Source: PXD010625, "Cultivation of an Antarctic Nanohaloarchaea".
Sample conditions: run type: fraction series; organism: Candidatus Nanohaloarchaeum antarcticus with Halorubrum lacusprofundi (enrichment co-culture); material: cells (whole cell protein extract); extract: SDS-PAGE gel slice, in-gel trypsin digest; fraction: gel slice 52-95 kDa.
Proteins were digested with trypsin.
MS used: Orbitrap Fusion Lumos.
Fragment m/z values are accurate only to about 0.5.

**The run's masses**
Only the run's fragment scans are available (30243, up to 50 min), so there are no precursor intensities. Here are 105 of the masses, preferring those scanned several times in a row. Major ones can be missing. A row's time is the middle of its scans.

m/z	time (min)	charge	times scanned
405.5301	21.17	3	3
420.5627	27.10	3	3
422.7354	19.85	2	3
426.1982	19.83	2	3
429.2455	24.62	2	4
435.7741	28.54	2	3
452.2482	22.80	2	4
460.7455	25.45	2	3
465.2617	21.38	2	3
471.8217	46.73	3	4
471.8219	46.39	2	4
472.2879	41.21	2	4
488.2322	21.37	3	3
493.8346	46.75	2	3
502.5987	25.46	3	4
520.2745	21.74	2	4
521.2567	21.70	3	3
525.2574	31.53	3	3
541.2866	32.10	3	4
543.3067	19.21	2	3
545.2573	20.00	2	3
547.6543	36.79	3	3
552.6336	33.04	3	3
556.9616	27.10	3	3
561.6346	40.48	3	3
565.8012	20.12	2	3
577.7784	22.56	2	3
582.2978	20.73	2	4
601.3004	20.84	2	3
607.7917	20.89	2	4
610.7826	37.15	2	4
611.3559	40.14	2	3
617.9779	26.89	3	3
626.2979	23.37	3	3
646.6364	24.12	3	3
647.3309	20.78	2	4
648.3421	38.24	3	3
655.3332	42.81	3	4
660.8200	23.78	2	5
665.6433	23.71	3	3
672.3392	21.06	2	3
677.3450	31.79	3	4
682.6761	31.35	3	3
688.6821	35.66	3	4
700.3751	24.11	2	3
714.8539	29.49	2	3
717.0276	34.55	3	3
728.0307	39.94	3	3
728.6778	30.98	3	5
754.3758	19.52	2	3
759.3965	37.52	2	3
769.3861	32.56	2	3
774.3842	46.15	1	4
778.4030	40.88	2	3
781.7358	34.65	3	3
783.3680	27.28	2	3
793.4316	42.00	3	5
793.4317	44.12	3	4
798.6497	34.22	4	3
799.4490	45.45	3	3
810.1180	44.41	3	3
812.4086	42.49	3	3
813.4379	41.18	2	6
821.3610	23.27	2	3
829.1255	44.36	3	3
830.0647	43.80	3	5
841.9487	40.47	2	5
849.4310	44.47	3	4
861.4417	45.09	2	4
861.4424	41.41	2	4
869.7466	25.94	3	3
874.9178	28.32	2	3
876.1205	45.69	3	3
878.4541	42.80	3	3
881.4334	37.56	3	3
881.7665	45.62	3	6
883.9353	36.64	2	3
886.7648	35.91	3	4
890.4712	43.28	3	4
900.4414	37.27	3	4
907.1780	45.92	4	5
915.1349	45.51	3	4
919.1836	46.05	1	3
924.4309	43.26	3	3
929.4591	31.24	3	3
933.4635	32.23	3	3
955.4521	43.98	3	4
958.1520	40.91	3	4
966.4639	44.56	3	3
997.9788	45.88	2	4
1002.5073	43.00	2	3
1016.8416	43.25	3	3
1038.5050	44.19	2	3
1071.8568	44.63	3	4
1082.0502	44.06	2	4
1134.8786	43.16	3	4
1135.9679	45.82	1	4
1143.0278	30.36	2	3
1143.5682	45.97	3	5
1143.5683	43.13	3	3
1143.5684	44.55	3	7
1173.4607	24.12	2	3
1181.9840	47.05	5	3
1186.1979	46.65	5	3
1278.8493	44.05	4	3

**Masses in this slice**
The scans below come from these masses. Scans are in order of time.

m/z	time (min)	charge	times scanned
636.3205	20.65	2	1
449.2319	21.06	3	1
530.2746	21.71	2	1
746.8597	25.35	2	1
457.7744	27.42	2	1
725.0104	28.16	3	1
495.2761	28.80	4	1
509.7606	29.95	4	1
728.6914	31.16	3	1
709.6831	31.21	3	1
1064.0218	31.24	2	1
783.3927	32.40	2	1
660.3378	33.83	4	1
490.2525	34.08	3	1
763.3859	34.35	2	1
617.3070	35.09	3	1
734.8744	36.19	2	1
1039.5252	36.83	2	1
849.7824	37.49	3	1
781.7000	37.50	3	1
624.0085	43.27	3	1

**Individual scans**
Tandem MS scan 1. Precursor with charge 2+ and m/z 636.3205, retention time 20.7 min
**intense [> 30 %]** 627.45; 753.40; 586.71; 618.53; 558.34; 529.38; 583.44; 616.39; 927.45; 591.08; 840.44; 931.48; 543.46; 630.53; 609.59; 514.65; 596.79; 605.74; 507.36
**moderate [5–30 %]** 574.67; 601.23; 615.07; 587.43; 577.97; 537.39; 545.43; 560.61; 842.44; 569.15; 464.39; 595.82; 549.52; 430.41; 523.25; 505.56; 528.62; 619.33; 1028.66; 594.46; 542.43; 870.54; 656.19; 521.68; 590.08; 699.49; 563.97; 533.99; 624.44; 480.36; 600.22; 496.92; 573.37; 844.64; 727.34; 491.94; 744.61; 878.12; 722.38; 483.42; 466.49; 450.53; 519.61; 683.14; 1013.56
Ions assigned: 430.41 = y4; 464.39 = y9^2+; 545.43 = y5; 558.34 = y11^2+; 586.71 = y12^2+; 616.39 = y6; 627.45 = precursor-18^2+; 656.19 = b7; 727.34 = b8; 753.40 = y7; 840.44 = y8; 842.44 = b9; 927.45 = y9; 1028.66 = y10
Best candidate: VGSTSSHADAIAR - near certain

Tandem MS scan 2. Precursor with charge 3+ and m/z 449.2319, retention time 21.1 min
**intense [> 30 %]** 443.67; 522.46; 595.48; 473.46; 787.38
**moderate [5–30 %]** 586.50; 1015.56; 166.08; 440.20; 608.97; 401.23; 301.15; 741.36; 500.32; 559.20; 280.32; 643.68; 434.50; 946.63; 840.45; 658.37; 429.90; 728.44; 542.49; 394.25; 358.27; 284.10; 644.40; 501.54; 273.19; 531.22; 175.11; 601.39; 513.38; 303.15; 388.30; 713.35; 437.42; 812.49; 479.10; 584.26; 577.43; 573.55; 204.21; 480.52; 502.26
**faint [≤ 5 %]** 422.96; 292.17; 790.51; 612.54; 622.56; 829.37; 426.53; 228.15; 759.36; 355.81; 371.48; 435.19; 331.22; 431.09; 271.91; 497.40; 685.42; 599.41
Ions assigned: 166.08 = y2^2+; 175.11 = y1; 280.32 = y4^2+; 292.17 = b5-18^2+; 301.15 = b5^2+; 331.22 = y2; 394.25 = b7^2+; 401.23 = b3; 473.46 = y8^2+; 500.32 = b4; 531.22 = y9^2+; 577.43 = b10-18^2+; 584.26 = b5-17; 586.50 = b10^2+ or y10-18^2+; 595.48 = y10^2+; 601.39 = b5; 658.37 = b6; 728.44 = y6-17; 787.38 = b7; 1015.56 = b9
Best candidate: REDVTGEVERR - near certain

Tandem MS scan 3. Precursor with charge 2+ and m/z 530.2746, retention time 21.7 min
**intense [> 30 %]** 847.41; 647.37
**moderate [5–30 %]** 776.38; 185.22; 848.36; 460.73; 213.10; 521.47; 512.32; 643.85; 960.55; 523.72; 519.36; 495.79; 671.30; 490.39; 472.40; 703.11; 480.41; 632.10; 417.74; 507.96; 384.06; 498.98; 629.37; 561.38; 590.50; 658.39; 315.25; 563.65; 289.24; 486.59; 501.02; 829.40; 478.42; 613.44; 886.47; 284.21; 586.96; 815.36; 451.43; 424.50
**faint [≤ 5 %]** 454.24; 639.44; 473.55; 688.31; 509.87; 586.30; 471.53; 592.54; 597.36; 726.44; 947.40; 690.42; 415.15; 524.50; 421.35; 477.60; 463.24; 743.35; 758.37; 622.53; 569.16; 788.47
Ions assigned: 185.22 = a2; 213.10 = b2; 284.21 = b3; 289.24 = y2; 519.36 = y4; 521.47 = precursor-18^2+; 629.37 = y6-18; 647.37 = y6; 758.37 = y7-18; 776.38 = y7; 829.40 = y8-18; 847.41 = y8; 848.36 = y8 13C; 960.55 = y9
Best candidate: VLAEGATENR - near certain

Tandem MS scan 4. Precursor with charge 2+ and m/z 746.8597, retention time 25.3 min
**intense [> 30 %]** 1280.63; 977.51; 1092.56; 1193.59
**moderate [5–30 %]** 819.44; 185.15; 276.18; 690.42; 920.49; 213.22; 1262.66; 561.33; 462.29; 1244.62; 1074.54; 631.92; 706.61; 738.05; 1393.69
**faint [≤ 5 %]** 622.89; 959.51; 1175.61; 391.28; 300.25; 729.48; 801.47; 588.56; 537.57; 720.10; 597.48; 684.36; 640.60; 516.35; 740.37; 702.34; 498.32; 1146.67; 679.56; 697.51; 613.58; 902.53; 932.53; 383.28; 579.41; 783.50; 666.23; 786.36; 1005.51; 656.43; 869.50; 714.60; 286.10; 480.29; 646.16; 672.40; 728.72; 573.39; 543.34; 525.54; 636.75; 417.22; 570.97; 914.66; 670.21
Ions assigned: 185.15 = a2; 213.22 = b2; 276.18 = y2; 300.25 = b3; 383.28 = b4-18; 391.28 = y3; 462.29 = y4; 498.32 = b5-18; 516.35 = b5; 561.33 = y5; 573.39 = b6; 597.48 = y11^2+; 631.92 = y12-18^2+; 656.43 = b7-18; 690.42 = y6; 697.51 = y13^2+; 738.05 = precursor-18^2+; 801.47 = y7-18; 819.44 = y7; 902.53 = y8-18; 920.49 = y8; 932.53 = b9; 959.51 = y9-18; 977.51 = y9; 1092.56 = y10; 1175.61 = y11-18; 1193.59 = y11; 1262.66 = y12-18; 1280.63 = y12; 1393.69 = y13
Best candidate: VLSTDGTEEVADTR - near certain

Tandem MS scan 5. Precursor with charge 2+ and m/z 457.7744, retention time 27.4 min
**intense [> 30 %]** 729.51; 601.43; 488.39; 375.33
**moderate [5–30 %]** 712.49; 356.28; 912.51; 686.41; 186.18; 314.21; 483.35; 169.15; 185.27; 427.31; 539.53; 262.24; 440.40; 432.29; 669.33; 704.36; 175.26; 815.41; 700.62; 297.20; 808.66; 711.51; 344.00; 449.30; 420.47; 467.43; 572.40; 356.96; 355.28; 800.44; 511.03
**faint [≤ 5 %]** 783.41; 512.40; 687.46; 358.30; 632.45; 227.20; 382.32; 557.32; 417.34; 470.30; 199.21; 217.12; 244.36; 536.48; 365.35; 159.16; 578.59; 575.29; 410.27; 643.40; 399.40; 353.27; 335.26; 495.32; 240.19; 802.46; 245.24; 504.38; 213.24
Ions assigned: 169.15 = b2-17; 175.26 = y1; 186.18 = b2; 262.24 = y2; 297.20 = b3-17; 314.21 = b3; 356.28 = y6-18^2+; 358.30 = y3-17; 365.35 = y6^2+; 375.33 = y3; 410.27 = b4-17; 427.31 = b4; 470.30 = y4-18; 488.39 = y4; 512.40 = a5; 601.43 = y5; 711.51 = y6-18; 712.49 = y6-17 or a7; 729.51 = y6
Best candidate: GQQLILSR - very likely

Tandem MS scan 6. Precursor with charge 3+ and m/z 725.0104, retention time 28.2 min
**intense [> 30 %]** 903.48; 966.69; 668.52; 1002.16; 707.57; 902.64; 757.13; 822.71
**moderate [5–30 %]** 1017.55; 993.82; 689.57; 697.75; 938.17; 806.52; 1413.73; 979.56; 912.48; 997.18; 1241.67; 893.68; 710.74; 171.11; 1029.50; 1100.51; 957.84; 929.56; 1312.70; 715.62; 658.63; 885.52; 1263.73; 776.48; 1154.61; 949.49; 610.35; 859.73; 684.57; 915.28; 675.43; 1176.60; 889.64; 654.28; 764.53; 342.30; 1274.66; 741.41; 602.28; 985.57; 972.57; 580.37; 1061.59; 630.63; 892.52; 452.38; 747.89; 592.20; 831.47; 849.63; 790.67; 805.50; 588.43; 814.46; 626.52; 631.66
Ions assigned: 171.11 = b2; 342.30 = a5; 452.38 = y8^2+; 580.37 = y5; 602.28 = y16^3+; 668.52 = y19^3+; 675.43 = b14-18^2+; 684.57 = b14^2+; 707.57 = y13^2+; 747.89 = y14-18^2+; 757.13 = y14^2+; 806.52 = y7; 822.71 = y15^2+; 885.52 = y8-18; 893.68 = y16-18^2+; 902.64 = y16^2+; 903.48 = y8; 938.17 = y17^2+; 966.69 = y18^2+; 1002.16 = y19^2+; 1017.55 = y9; 1154.61 = y10; 1241.67 = y11; 1312.70 = y12; 1413.73 = y13
Best candidate: GLAGAC(+57.02)MVTASHNPPEYNGVK - near certain

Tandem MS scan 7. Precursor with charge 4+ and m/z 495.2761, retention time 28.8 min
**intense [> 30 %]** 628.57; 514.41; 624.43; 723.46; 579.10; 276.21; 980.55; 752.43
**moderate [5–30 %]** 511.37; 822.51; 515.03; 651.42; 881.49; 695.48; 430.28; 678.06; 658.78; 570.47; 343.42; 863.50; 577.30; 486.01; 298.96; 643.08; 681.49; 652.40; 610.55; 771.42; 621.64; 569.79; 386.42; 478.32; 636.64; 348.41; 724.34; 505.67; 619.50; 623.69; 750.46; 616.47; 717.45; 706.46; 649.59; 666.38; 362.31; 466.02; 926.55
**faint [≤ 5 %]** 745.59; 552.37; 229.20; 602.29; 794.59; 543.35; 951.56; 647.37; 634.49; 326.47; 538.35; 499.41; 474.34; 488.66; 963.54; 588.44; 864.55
Ions assigned: 276.21 = y2; 343.42 = y9^3+; 511.37 = b5; 514.41 = y9^2+; 579.10 = y10^2+; 624.43 = b6; 628.57 = y11^2+; 678.06 = y12^2+; 695.48 = a7; 706.46 = b7-17; 723.46 = b7; 724.34 = b7 13C; 822.51 = b8; 951.56 = b9
Best candidate: AARPDLVVEPLRGNVDTR - near certain

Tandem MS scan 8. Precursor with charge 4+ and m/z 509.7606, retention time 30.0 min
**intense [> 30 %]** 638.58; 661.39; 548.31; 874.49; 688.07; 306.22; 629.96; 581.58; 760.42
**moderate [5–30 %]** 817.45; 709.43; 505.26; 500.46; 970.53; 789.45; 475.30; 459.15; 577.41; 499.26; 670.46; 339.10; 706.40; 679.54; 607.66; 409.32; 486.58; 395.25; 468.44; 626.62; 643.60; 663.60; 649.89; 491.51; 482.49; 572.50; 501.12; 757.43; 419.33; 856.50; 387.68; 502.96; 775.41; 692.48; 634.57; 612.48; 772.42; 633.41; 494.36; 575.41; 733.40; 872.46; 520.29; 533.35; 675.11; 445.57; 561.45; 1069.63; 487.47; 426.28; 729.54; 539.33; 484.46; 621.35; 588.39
Ions assigned: 306.22 = y2; 395.25 = y6^2+; 419.33 = b3; 426.28 = y10^3+; 505.26 = precursor-18^4+; 520.29 = a4; 548.31 = b4; 577.41 = y4; 581.58 = y9^2+; 633.41 = a5; 638.58 = y10^2+; 661.39 = b5; 663.60 = b11-18^2+; 688.07 = y11^2+; 692.48 = y5; 760.42 = b6; 772.42 = y6-17; 789.45 = y6; 856.50 = b7-18 or b14-18^2+; 874.49 = b7
Best candidate: RFDEIVNFPKPDRDMR isolated at M+1 - near certain

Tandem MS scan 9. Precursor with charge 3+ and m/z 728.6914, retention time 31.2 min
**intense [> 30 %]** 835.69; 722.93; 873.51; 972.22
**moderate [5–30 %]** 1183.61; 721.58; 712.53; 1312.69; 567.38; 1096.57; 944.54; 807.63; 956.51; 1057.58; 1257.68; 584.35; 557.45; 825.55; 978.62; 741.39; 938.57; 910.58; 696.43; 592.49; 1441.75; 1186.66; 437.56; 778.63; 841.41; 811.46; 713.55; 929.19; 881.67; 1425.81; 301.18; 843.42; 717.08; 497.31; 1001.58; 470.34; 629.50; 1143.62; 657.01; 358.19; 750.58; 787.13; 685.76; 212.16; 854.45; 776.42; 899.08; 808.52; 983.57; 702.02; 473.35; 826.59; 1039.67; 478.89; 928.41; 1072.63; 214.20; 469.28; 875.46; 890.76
Ions assigned: 214.20 = a2; 301.18 = a3; 497.31 = b5-18; 557.45 = y14^3+; 567.38 = y4-17; 584.35 = y4; 592.49 = y10^2+; 657.01 = y11^2+; 722.93 = precursor-18^3+; 741.39 = b7-18; 787.13 = y13^2+; 811.46 = y6; 835.69 = y14^2+; 854.45 = b8-18; 910.58 = y7; 928.41 = y16^2+; 972.22 = y17^2+; 983.57 = b9-18; 1001.58 = b9; 1039.67 = y8; 1096.57 = y9; 1183.61 = y10; 1312.69 = y11; 1425.81 = y12
Best candidate: QLSGEPFLESGEVNIH(+57.02)NEK - toss-up or QLSGEPFLESGEVNIHNE(+57.02)K - long shot
The peaks do not settle the modification site.

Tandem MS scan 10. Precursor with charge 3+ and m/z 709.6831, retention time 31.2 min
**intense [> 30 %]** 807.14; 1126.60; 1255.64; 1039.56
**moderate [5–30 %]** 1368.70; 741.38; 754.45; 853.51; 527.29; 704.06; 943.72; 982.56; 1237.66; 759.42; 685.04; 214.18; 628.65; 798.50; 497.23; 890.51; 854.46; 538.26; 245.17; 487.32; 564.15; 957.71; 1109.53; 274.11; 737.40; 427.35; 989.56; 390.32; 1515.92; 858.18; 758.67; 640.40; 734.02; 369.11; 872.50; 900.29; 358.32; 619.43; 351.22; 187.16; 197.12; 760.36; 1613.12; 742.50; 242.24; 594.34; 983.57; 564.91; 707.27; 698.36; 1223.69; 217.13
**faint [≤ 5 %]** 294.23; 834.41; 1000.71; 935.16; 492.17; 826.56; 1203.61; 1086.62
Ions assigned: 214.18 = a2; 242.24 = b2; 358.32 = a4; 390.32 = y3; 427.35 = y7^2+; 487.32 = a5; 497.23 = b5-18; 527.29 = y4; 594.34 = b6-18; 619.43 = y11-18^2+; 640.40 = y5; 685.04 = y12^2+; 704.06 = precursor-18^3+; 737.40 = y6-17; 741.38 = b7-18; 742.50 = b7-18 13C; 754.45 = y6; 758.67 = y13^2+; 759.42 = b7; 760.36 = b7 13C; 807.14 = y14^2+; 853.51 = y7; 872.50 = b8; 900.29 = y16^2+; 943.72 = y17^2+; 982.56 = y8; 1039.56 = y9; 1109.53 = y10-17; 1126.60 = y10; 1237.66 = y11-18; 1255.64 = y11; 1368.70 = y12; 1515.92 = y13
Best candidate: QLSGEPFLESGEVNIHNEK - near certain

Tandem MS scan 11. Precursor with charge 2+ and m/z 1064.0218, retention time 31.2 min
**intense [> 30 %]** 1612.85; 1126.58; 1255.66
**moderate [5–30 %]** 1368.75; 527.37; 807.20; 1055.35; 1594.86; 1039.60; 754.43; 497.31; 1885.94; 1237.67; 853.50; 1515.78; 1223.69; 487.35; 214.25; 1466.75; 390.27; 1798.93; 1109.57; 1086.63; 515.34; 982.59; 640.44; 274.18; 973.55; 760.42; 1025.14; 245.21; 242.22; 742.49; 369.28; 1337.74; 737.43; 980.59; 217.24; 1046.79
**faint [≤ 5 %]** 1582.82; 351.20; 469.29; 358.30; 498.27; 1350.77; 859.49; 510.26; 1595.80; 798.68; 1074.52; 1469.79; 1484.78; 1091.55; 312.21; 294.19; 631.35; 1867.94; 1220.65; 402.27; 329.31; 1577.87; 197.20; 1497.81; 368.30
Same neutral mass as scan 10, at another charge and at about the same time. Recurring here: that scan's y7, y8, y9, y10, y11, y12, y13 and y14^2+.
Ions assigned: 214.25 = a2; 242.22 = b2; 312.21 = b3-17; 329.31 = b3; 358.30 = a4; 368.30 = b4-18; 369.28 = b4-17; 390.27 = y3; 487.35 = a5; 497.31 = b5-18; 510.26 = y4-17; 515.34 = b5; 527.37 = y4; 640.44 = y5; 737.43 = y6-17; 742.49 = b7-17; 754.43 = y6; 807.20 = y14^2+; 853.50 = y7; 973.55 = a9; 982.59 = y8; 1039.60 = y9; 1055.35 = precursor-18^2+; 1109.57 = y10-17; 1126.58 = y10; 1237.67 = y11-18; 1255.66 = y11; 1350.77 = y12-18; 1368.75 = y12; 1469.79 = b14-18; 1497.81 = y13-18; 1515.78 = y13; 1582.82 = b15-18; 1594.86 = y14-18; 1612.85 = y14; 1798.93 = y16; 1867.94 = y17-18; 1885.94 = y17
Best candidate: QLSGEPFLESGEVNIHNEK - near certain

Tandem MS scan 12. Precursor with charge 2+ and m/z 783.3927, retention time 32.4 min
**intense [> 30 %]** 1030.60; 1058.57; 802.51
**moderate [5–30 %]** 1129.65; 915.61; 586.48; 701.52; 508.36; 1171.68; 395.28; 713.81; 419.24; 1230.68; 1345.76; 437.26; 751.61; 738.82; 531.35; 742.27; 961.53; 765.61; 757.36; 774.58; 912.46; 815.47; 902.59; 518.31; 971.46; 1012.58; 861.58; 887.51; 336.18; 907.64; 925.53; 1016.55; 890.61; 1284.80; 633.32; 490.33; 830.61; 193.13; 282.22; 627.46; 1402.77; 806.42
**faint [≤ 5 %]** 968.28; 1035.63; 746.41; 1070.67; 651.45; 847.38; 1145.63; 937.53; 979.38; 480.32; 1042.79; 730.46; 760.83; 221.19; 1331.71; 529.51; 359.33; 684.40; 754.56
Ions assigned: 193.13 = a2; 221.19 = b2; 336.18 = b3; 359.33 = y3; 419.24 = b4-18; 437.26 = b4; 508.36 = a5; 518.31 = b5-18; 529.51 = y5; 586.48 = y6; 633.32 = b6-18; 651.45 = b6; 684.40 = y7-17; 701.52 = y7; 746.41 = b7-18; 774.58 = precursor-18^2+; 802.51 = y8; 847.38 = b8-18; 915.61 = y9; 1012.58 = y10-18; 1030.60 = y10; 1129.65 = y11; 1230.68 = y12; 1345.76 = y13
Best candidate: GYDTVDITDGAVIAR - near certain

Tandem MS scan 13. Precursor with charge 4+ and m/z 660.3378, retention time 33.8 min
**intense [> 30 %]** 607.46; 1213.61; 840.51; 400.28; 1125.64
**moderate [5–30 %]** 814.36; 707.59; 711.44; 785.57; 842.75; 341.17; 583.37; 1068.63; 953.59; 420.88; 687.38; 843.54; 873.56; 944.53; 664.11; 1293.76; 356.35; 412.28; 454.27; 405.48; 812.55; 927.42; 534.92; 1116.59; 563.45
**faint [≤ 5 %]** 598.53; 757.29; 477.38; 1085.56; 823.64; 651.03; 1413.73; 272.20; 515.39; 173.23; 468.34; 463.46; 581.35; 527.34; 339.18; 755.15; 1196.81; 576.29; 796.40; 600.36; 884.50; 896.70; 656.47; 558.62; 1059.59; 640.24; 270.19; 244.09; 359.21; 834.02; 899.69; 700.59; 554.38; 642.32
Ions assigned: 341.17 = b3; 356.35 = b6^2+; 400.28 = y3; 420.88 = b7^2+; 477.38 = b8^2+; 515.39 = y4; 534.92 = b9^2+; 563.45 = b10^2+; 583.37 = b5; 607.46 = y11^2+; 656.47 = b12^2+; 664.11 = y12^2+; 687.38 = y6; 707.59 = y13^2+; 711.44 = b6; 785.57 = y15^2+; 834.02 = y16-18^2+; 840.51 = b7; 842.75 = y16^2+; 873.56 = y7; 899.69 = y17^2+; 944.53 = y8; 953.59 = b8; 1059.59 = y9; 1068.63 = b9; 1116.59 = y10; 1125.64 = b10; 1213.61 = y11; 1293.76 = b12-18; 1413.73 = y13
Best candidate: ALREIQELDGVSIPGDAWGDDPRK isolated at M+1 - near certain

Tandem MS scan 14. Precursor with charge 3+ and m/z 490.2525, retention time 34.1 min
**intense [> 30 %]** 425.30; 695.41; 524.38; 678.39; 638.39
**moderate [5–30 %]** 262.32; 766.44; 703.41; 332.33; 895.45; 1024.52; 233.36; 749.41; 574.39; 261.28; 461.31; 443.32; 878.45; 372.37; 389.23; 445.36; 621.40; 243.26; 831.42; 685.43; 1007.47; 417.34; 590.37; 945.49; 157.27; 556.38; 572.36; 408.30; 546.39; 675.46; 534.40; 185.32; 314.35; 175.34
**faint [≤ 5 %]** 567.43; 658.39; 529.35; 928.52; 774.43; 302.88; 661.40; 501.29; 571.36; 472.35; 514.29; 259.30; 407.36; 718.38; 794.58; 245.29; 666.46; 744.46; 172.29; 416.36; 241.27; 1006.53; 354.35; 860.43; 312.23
Ions assigned: 233.36 = a2; 243.26 = b2-18; 261.28 = b2; 262.32 = y2; 332.33 = b3; 416.36 = b8^2+; 417.34 = a4; 425.30 = y3; 445.36 = b4; 524.38 = y4; 546.39 = a5; 556.38 = b5-18; 574.39 = b5; 621.40 = y5-17; 638.39 = y5; 678.39 = y12^2+; 685.43 = b6-18; 695.41 = y6; 703.41 = b6; 749.41 = y7-17; 766.44 = y7; 774.43 = b7; 831.42 = b8; 878.45 = y8-17; 895.45 = y8; 928.52 = b9-17; 945.49 = b9; 1006.53 = y9-18; 1007.47 = y9-17; 1024.52 = y9
Best candidate: LFALEEAGNVYSR - near certain

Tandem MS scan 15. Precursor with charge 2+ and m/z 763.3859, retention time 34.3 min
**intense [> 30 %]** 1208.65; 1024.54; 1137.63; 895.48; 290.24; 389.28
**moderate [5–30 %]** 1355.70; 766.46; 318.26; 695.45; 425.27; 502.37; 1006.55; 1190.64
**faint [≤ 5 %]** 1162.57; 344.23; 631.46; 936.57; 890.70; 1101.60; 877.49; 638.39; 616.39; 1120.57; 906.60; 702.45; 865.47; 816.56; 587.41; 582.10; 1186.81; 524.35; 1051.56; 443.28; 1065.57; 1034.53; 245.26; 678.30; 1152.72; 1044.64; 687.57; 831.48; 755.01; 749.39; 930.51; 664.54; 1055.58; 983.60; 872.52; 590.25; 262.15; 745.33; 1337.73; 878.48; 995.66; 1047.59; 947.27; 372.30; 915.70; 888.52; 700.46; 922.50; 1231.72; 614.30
Compared with scan 14, the neutral mass is about 57.02 Da heavier. The peaks in common include scan 14's y3, y4, y5, y6, y7, y8 and y9. Shifted by that mass: that scan's b2 to 318.26, b3 to 389.28, b4 to 502.37, b5 to 631.46, b7 to 831.48.
Ions assigned: 245.26 = y2-17; 290.24 = a2; 318.26 = b2; 389.28 = b3; 425.27 = y3; 502.37 = b4; 524.35 = y4; 631.46 = b5; 638.39 = y5; 695.45 = y6; 766.46 = y7; 831.48 = b7; 877.49 = y8-18; 888.52 = b8; 895.48 = y8; 1006.55 = y9-18; 1024.54 = y9; 1101.60 = b10; 1120.57 = y10-17; 1137.63 = y10; 1190.64 = y11-18; 1208.65 = y11; 1355.70 = y12
Best candidate: (+57.02)-LFALEEAGNVYSR - likely

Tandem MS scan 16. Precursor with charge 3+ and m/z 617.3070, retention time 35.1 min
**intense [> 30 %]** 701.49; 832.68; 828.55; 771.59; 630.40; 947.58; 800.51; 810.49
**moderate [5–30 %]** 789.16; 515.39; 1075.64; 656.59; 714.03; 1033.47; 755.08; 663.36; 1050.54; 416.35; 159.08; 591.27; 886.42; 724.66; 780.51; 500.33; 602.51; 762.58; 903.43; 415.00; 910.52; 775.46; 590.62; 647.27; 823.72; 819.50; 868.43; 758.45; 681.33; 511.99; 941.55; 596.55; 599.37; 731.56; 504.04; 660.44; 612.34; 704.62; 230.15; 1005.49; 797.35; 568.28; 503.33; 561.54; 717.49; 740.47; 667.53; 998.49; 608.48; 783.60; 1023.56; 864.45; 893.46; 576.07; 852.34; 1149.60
Ions assigned: 159.08 = W immonium; 416.35 = y3; 500.33 = b4-18; 515.39 = y4; 602.51 = y10^2+; 647.27 = b5; 701.49 = y5; 724.66 = y12^2+; 758.45 = b6-17; 775.46 = b6; 789.16 = y13^2+; 823.72 = y14-18^2+; 832.68 = y14^2+; 1075.64 = y9; 1149.60 = b10
Best candidate: WSEDEKGFVAE(+57.02)VLQR - likely or WSEDEKGFAVE(+57.02)VLQR - long shot
The peaks leave doubt about the order of one residue pair.

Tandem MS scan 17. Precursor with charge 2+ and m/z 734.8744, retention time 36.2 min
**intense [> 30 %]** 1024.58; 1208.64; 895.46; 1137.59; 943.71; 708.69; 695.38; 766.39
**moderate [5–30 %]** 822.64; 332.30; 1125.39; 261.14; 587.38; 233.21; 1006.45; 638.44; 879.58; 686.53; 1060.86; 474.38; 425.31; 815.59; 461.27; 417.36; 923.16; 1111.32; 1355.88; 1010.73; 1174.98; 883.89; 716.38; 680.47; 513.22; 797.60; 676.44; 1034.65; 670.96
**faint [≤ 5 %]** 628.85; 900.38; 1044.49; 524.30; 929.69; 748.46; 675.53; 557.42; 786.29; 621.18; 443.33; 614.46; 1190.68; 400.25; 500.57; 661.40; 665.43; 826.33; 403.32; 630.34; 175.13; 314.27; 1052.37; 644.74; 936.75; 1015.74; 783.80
Same neutral mass as scan 14, in a different charge state, but 2 min later. The peaks in common include that scan's b3, y3, y4, y5, y6, y7, y8 and y9.
Ions assigned: 175.13 = y1; 233.21 = a2; 261.14 = b2; 314.27 = b3-18; 332.30 = b3; 417.36 = a4; 425.31 = y3; 524.30 = y4; 638.44 = y5; 695.38 = y6; 748.46 = y7-18; 766.39 = y7; 895.46 = y8; 1006.45 = y9-18; 1024.58 = y9; 1044.49 = b10; 1137.59 = y10; 1208.64 = y11
Best candidate: LFALEEAGNVYSR - near certain

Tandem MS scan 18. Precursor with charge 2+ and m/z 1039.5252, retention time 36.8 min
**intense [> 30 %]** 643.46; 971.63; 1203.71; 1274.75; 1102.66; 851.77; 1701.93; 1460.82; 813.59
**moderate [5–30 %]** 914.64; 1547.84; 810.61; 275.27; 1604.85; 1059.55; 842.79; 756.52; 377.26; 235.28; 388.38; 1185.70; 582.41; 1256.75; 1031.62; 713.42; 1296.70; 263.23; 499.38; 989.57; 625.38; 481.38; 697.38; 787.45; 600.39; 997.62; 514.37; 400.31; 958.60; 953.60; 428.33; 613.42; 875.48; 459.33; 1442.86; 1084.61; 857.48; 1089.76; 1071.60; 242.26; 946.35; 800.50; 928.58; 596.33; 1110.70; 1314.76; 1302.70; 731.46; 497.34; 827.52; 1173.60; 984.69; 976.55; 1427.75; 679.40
Ions assigned: 235.28 = a2; 263.23 = b2; 275.27 = y3; 377.26 = b3; 388.38 = y4; 459.33 = y5; 514.37 = b5-17; 600.39 = b6-18; 625.38 = y7-18; 643.46 = y7; 756.52 = y8; 787.45 = b7-17; 813.59 = y9; 851.77 = y18^2+; 857.48 = b8-18; 875.48 = b8; 914.64 = y10; 953.60 = y11-18; 971.63 = y11; 976.55 = b9; 1084.61 = y12-18; 1102.66 = y12; 1185.70 = y13-18; 1203.71 = y13; 1256.75 = y14-18; 1274.75 = y14; 1442.86 = y15-18; 1460.82 = y15; 1547.84 = y16; 1604.85 = y17; 1701.93 = y18
Best candidate: YVNPGSWATMGTGLPSAIGAK - near certain

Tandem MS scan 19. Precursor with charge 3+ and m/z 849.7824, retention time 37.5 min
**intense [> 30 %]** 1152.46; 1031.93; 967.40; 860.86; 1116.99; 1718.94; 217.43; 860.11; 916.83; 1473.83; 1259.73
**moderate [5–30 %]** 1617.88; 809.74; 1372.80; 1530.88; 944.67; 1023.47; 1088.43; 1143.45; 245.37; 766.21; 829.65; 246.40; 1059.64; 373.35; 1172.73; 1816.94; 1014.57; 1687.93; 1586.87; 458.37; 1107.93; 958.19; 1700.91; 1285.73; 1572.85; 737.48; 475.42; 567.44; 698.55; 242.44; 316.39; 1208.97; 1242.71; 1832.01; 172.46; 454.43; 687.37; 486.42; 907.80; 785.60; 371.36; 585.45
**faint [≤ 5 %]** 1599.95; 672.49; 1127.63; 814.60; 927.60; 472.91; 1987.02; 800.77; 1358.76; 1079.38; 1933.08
Ions assigned: 217.43 = a2; 245.37 = b2; 316.39 = b3; 373.35 = b4; 472.91 = y8^2+; 475.42 = y4; 486.42 = b5; 687.37 = y12^2+; 698.55 = b7-18; 737.48 = y13^2+; 766.21 = y14^2+; 809.74 = y15^2+; 829.65 = y7 or b8; 860.11 = y16^2+ or b17^2+; 907.80 = y17-18^2+; 916.83 = y17^2+; 927.60 = y8-17; 944.67 = y8; 958.19 = y18-18^2+; 967.40 = y18^2+; 1031.93 = y19^2+; 1059.64 = y9; 1079.38 = y20-18^2+; 1088.43 = y20^2+; 1107.93 = y21-18^2+; 1116.99 = y21^2+; 1152.46 = y22^2+; 1172.73 = y10; 1208.97 = y23^2+; 1242.71 = y11-17; 1259.73 = y11; 1372.80 = y12; 1473.83 = y13; 1530.88 = y14; 1599.95 = y15-18; 1617.88 = y15; 1700.91 = b17-18 or y16-18; 1718.94 = y16 or b17; 1832.01 = y17; 1933.08 = y18
Best candidate: MIAGLETITSGTLSIDDRVVNDVK - near certain

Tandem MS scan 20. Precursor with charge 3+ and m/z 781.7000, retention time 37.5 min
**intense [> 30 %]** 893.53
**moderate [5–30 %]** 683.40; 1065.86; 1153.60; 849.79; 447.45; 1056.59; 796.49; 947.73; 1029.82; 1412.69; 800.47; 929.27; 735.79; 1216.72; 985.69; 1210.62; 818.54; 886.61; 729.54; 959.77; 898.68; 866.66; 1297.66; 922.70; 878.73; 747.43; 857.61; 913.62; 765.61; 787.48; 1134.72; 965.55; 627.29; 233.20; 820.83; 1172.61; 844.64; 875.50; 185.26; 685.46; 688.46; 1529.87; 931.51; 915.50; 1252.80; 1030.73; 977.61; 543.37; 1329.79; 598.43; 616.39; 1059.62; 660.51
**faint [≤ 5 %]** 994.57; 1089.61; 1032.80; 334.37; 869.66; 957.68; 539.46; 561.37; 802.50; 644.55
Ions assigned: 447.45 = y8^2+; 539.46 = y4; 543.37 = b5-18; 561.37 = b5; 644.55 = b12^2+; 683.40 = y6; 747.43 = b6; 765.61 = b14-18^2+; 796.49 = y7; 800.47 = b7-18; 818.54 = b7; 875.50 = y8-18; 893.53 = y8; 913.62 = b8-18; 931.51 = b8; 1056.59 = y9; 1153.60 = y10; 1172.61 = b11-18; 1210.62 = y11; 1297.66 = y12; 1412.69 = y13; 1529.87 = b14-18
Best candidate: LSQMTWAIDSGPYPLGSC(+57.02)TMK - near certain

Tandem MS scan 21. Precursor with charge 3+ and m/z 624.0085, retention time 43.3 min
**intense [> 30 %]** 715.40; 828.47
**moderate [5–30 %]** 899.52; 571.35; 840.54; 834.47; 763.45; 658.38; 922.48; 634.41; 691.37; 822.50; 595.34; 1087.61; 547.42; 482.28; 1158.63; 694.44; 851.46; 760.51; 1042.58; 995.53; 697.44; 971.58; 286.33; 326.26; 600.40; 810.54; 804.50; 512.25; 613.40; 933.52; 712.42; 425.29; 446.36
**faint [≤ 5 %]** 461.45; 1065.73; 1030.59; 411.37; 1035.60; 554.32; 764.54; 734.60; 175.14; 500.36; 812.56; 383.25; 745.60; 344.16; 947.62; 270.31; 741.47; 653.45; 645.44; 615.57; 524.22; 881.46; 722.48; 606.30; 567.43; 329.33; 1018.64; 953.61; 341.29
Ions assigned: 175.14 = y1; 286.33 = y5^2+; 326.26 = b3-18; 344.16 = b3; 425.29 = b4-18; 482.28 = b5-18; 500.36 = b5; 554.32 = y5-17; 571.35 = y5; 595.34 = b6-18; 613.40 = b6; 658.38 = y6; 694.44 = b7-18; 697.44 = y7-18; 712.42 = b7; 715.40 = y7; 734.60 = b16^2+; 810.54 = y8-18; 822.50 = b9-18; 828.47 = y8; 840.54 = b9; 899.52 = y9; 971.58 = b10; 1030.59 = y10; 1042.58 = b11; 1087.61 = y11; 1158.63 = y12
Best candidate: ETIVGIVAGMAIGSPALDR - near certain

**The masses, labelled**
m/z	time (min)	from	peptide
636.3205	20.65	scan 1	VGSTSSHADAIAR
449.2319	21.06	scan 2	REDVTGEVERR
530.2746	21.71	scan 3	VLAEGATENR
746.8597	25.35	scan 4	VLSTDGTEEVADTR
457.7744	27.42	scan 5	GQQLILSR
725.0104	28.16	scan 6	GLAGAC(+57.02)MVTASHNPPEYNGVK
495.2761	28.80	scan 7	AARPDLVVEPLRGNVDTR
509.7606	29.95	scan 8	RFDEIVNFPKPDRDMR isolated at M+1
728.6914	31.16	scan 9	QLSGEPFLESGEVNIH(+57.02)NEK (uncertain)
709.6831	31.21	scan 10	QLSGEPFLESGEVNIHNEK
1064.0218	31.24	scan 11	QLSGEPFLESGEVNIHNEK
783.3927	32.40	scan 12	GYDTVDITDGAVIAR
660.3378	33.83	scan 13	ALREIQELDGVSIPGDAWGDDPRK isolated at M+1
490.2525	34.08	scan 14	LFALEEAGNVYSR
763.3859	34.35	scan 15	(+57.02)-LFALEEAGNVYSR (uncertain)
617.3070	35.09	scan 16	WSEDEKGFVAE(+57.02)VLQR (uncertain)
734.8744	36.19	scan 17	LFALEEAGNVYSR
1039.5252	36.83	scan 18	YVNPGSWATMGTGLPSAIGAK
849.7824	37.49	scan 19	MIAGLETITSGTLSIDDRVVNDVK
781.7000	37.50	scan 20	LSQMTWAIDSGPYPLGSC(+57.02)TMK
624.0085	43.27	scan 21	ETIVGIVAGMAIGSPALDR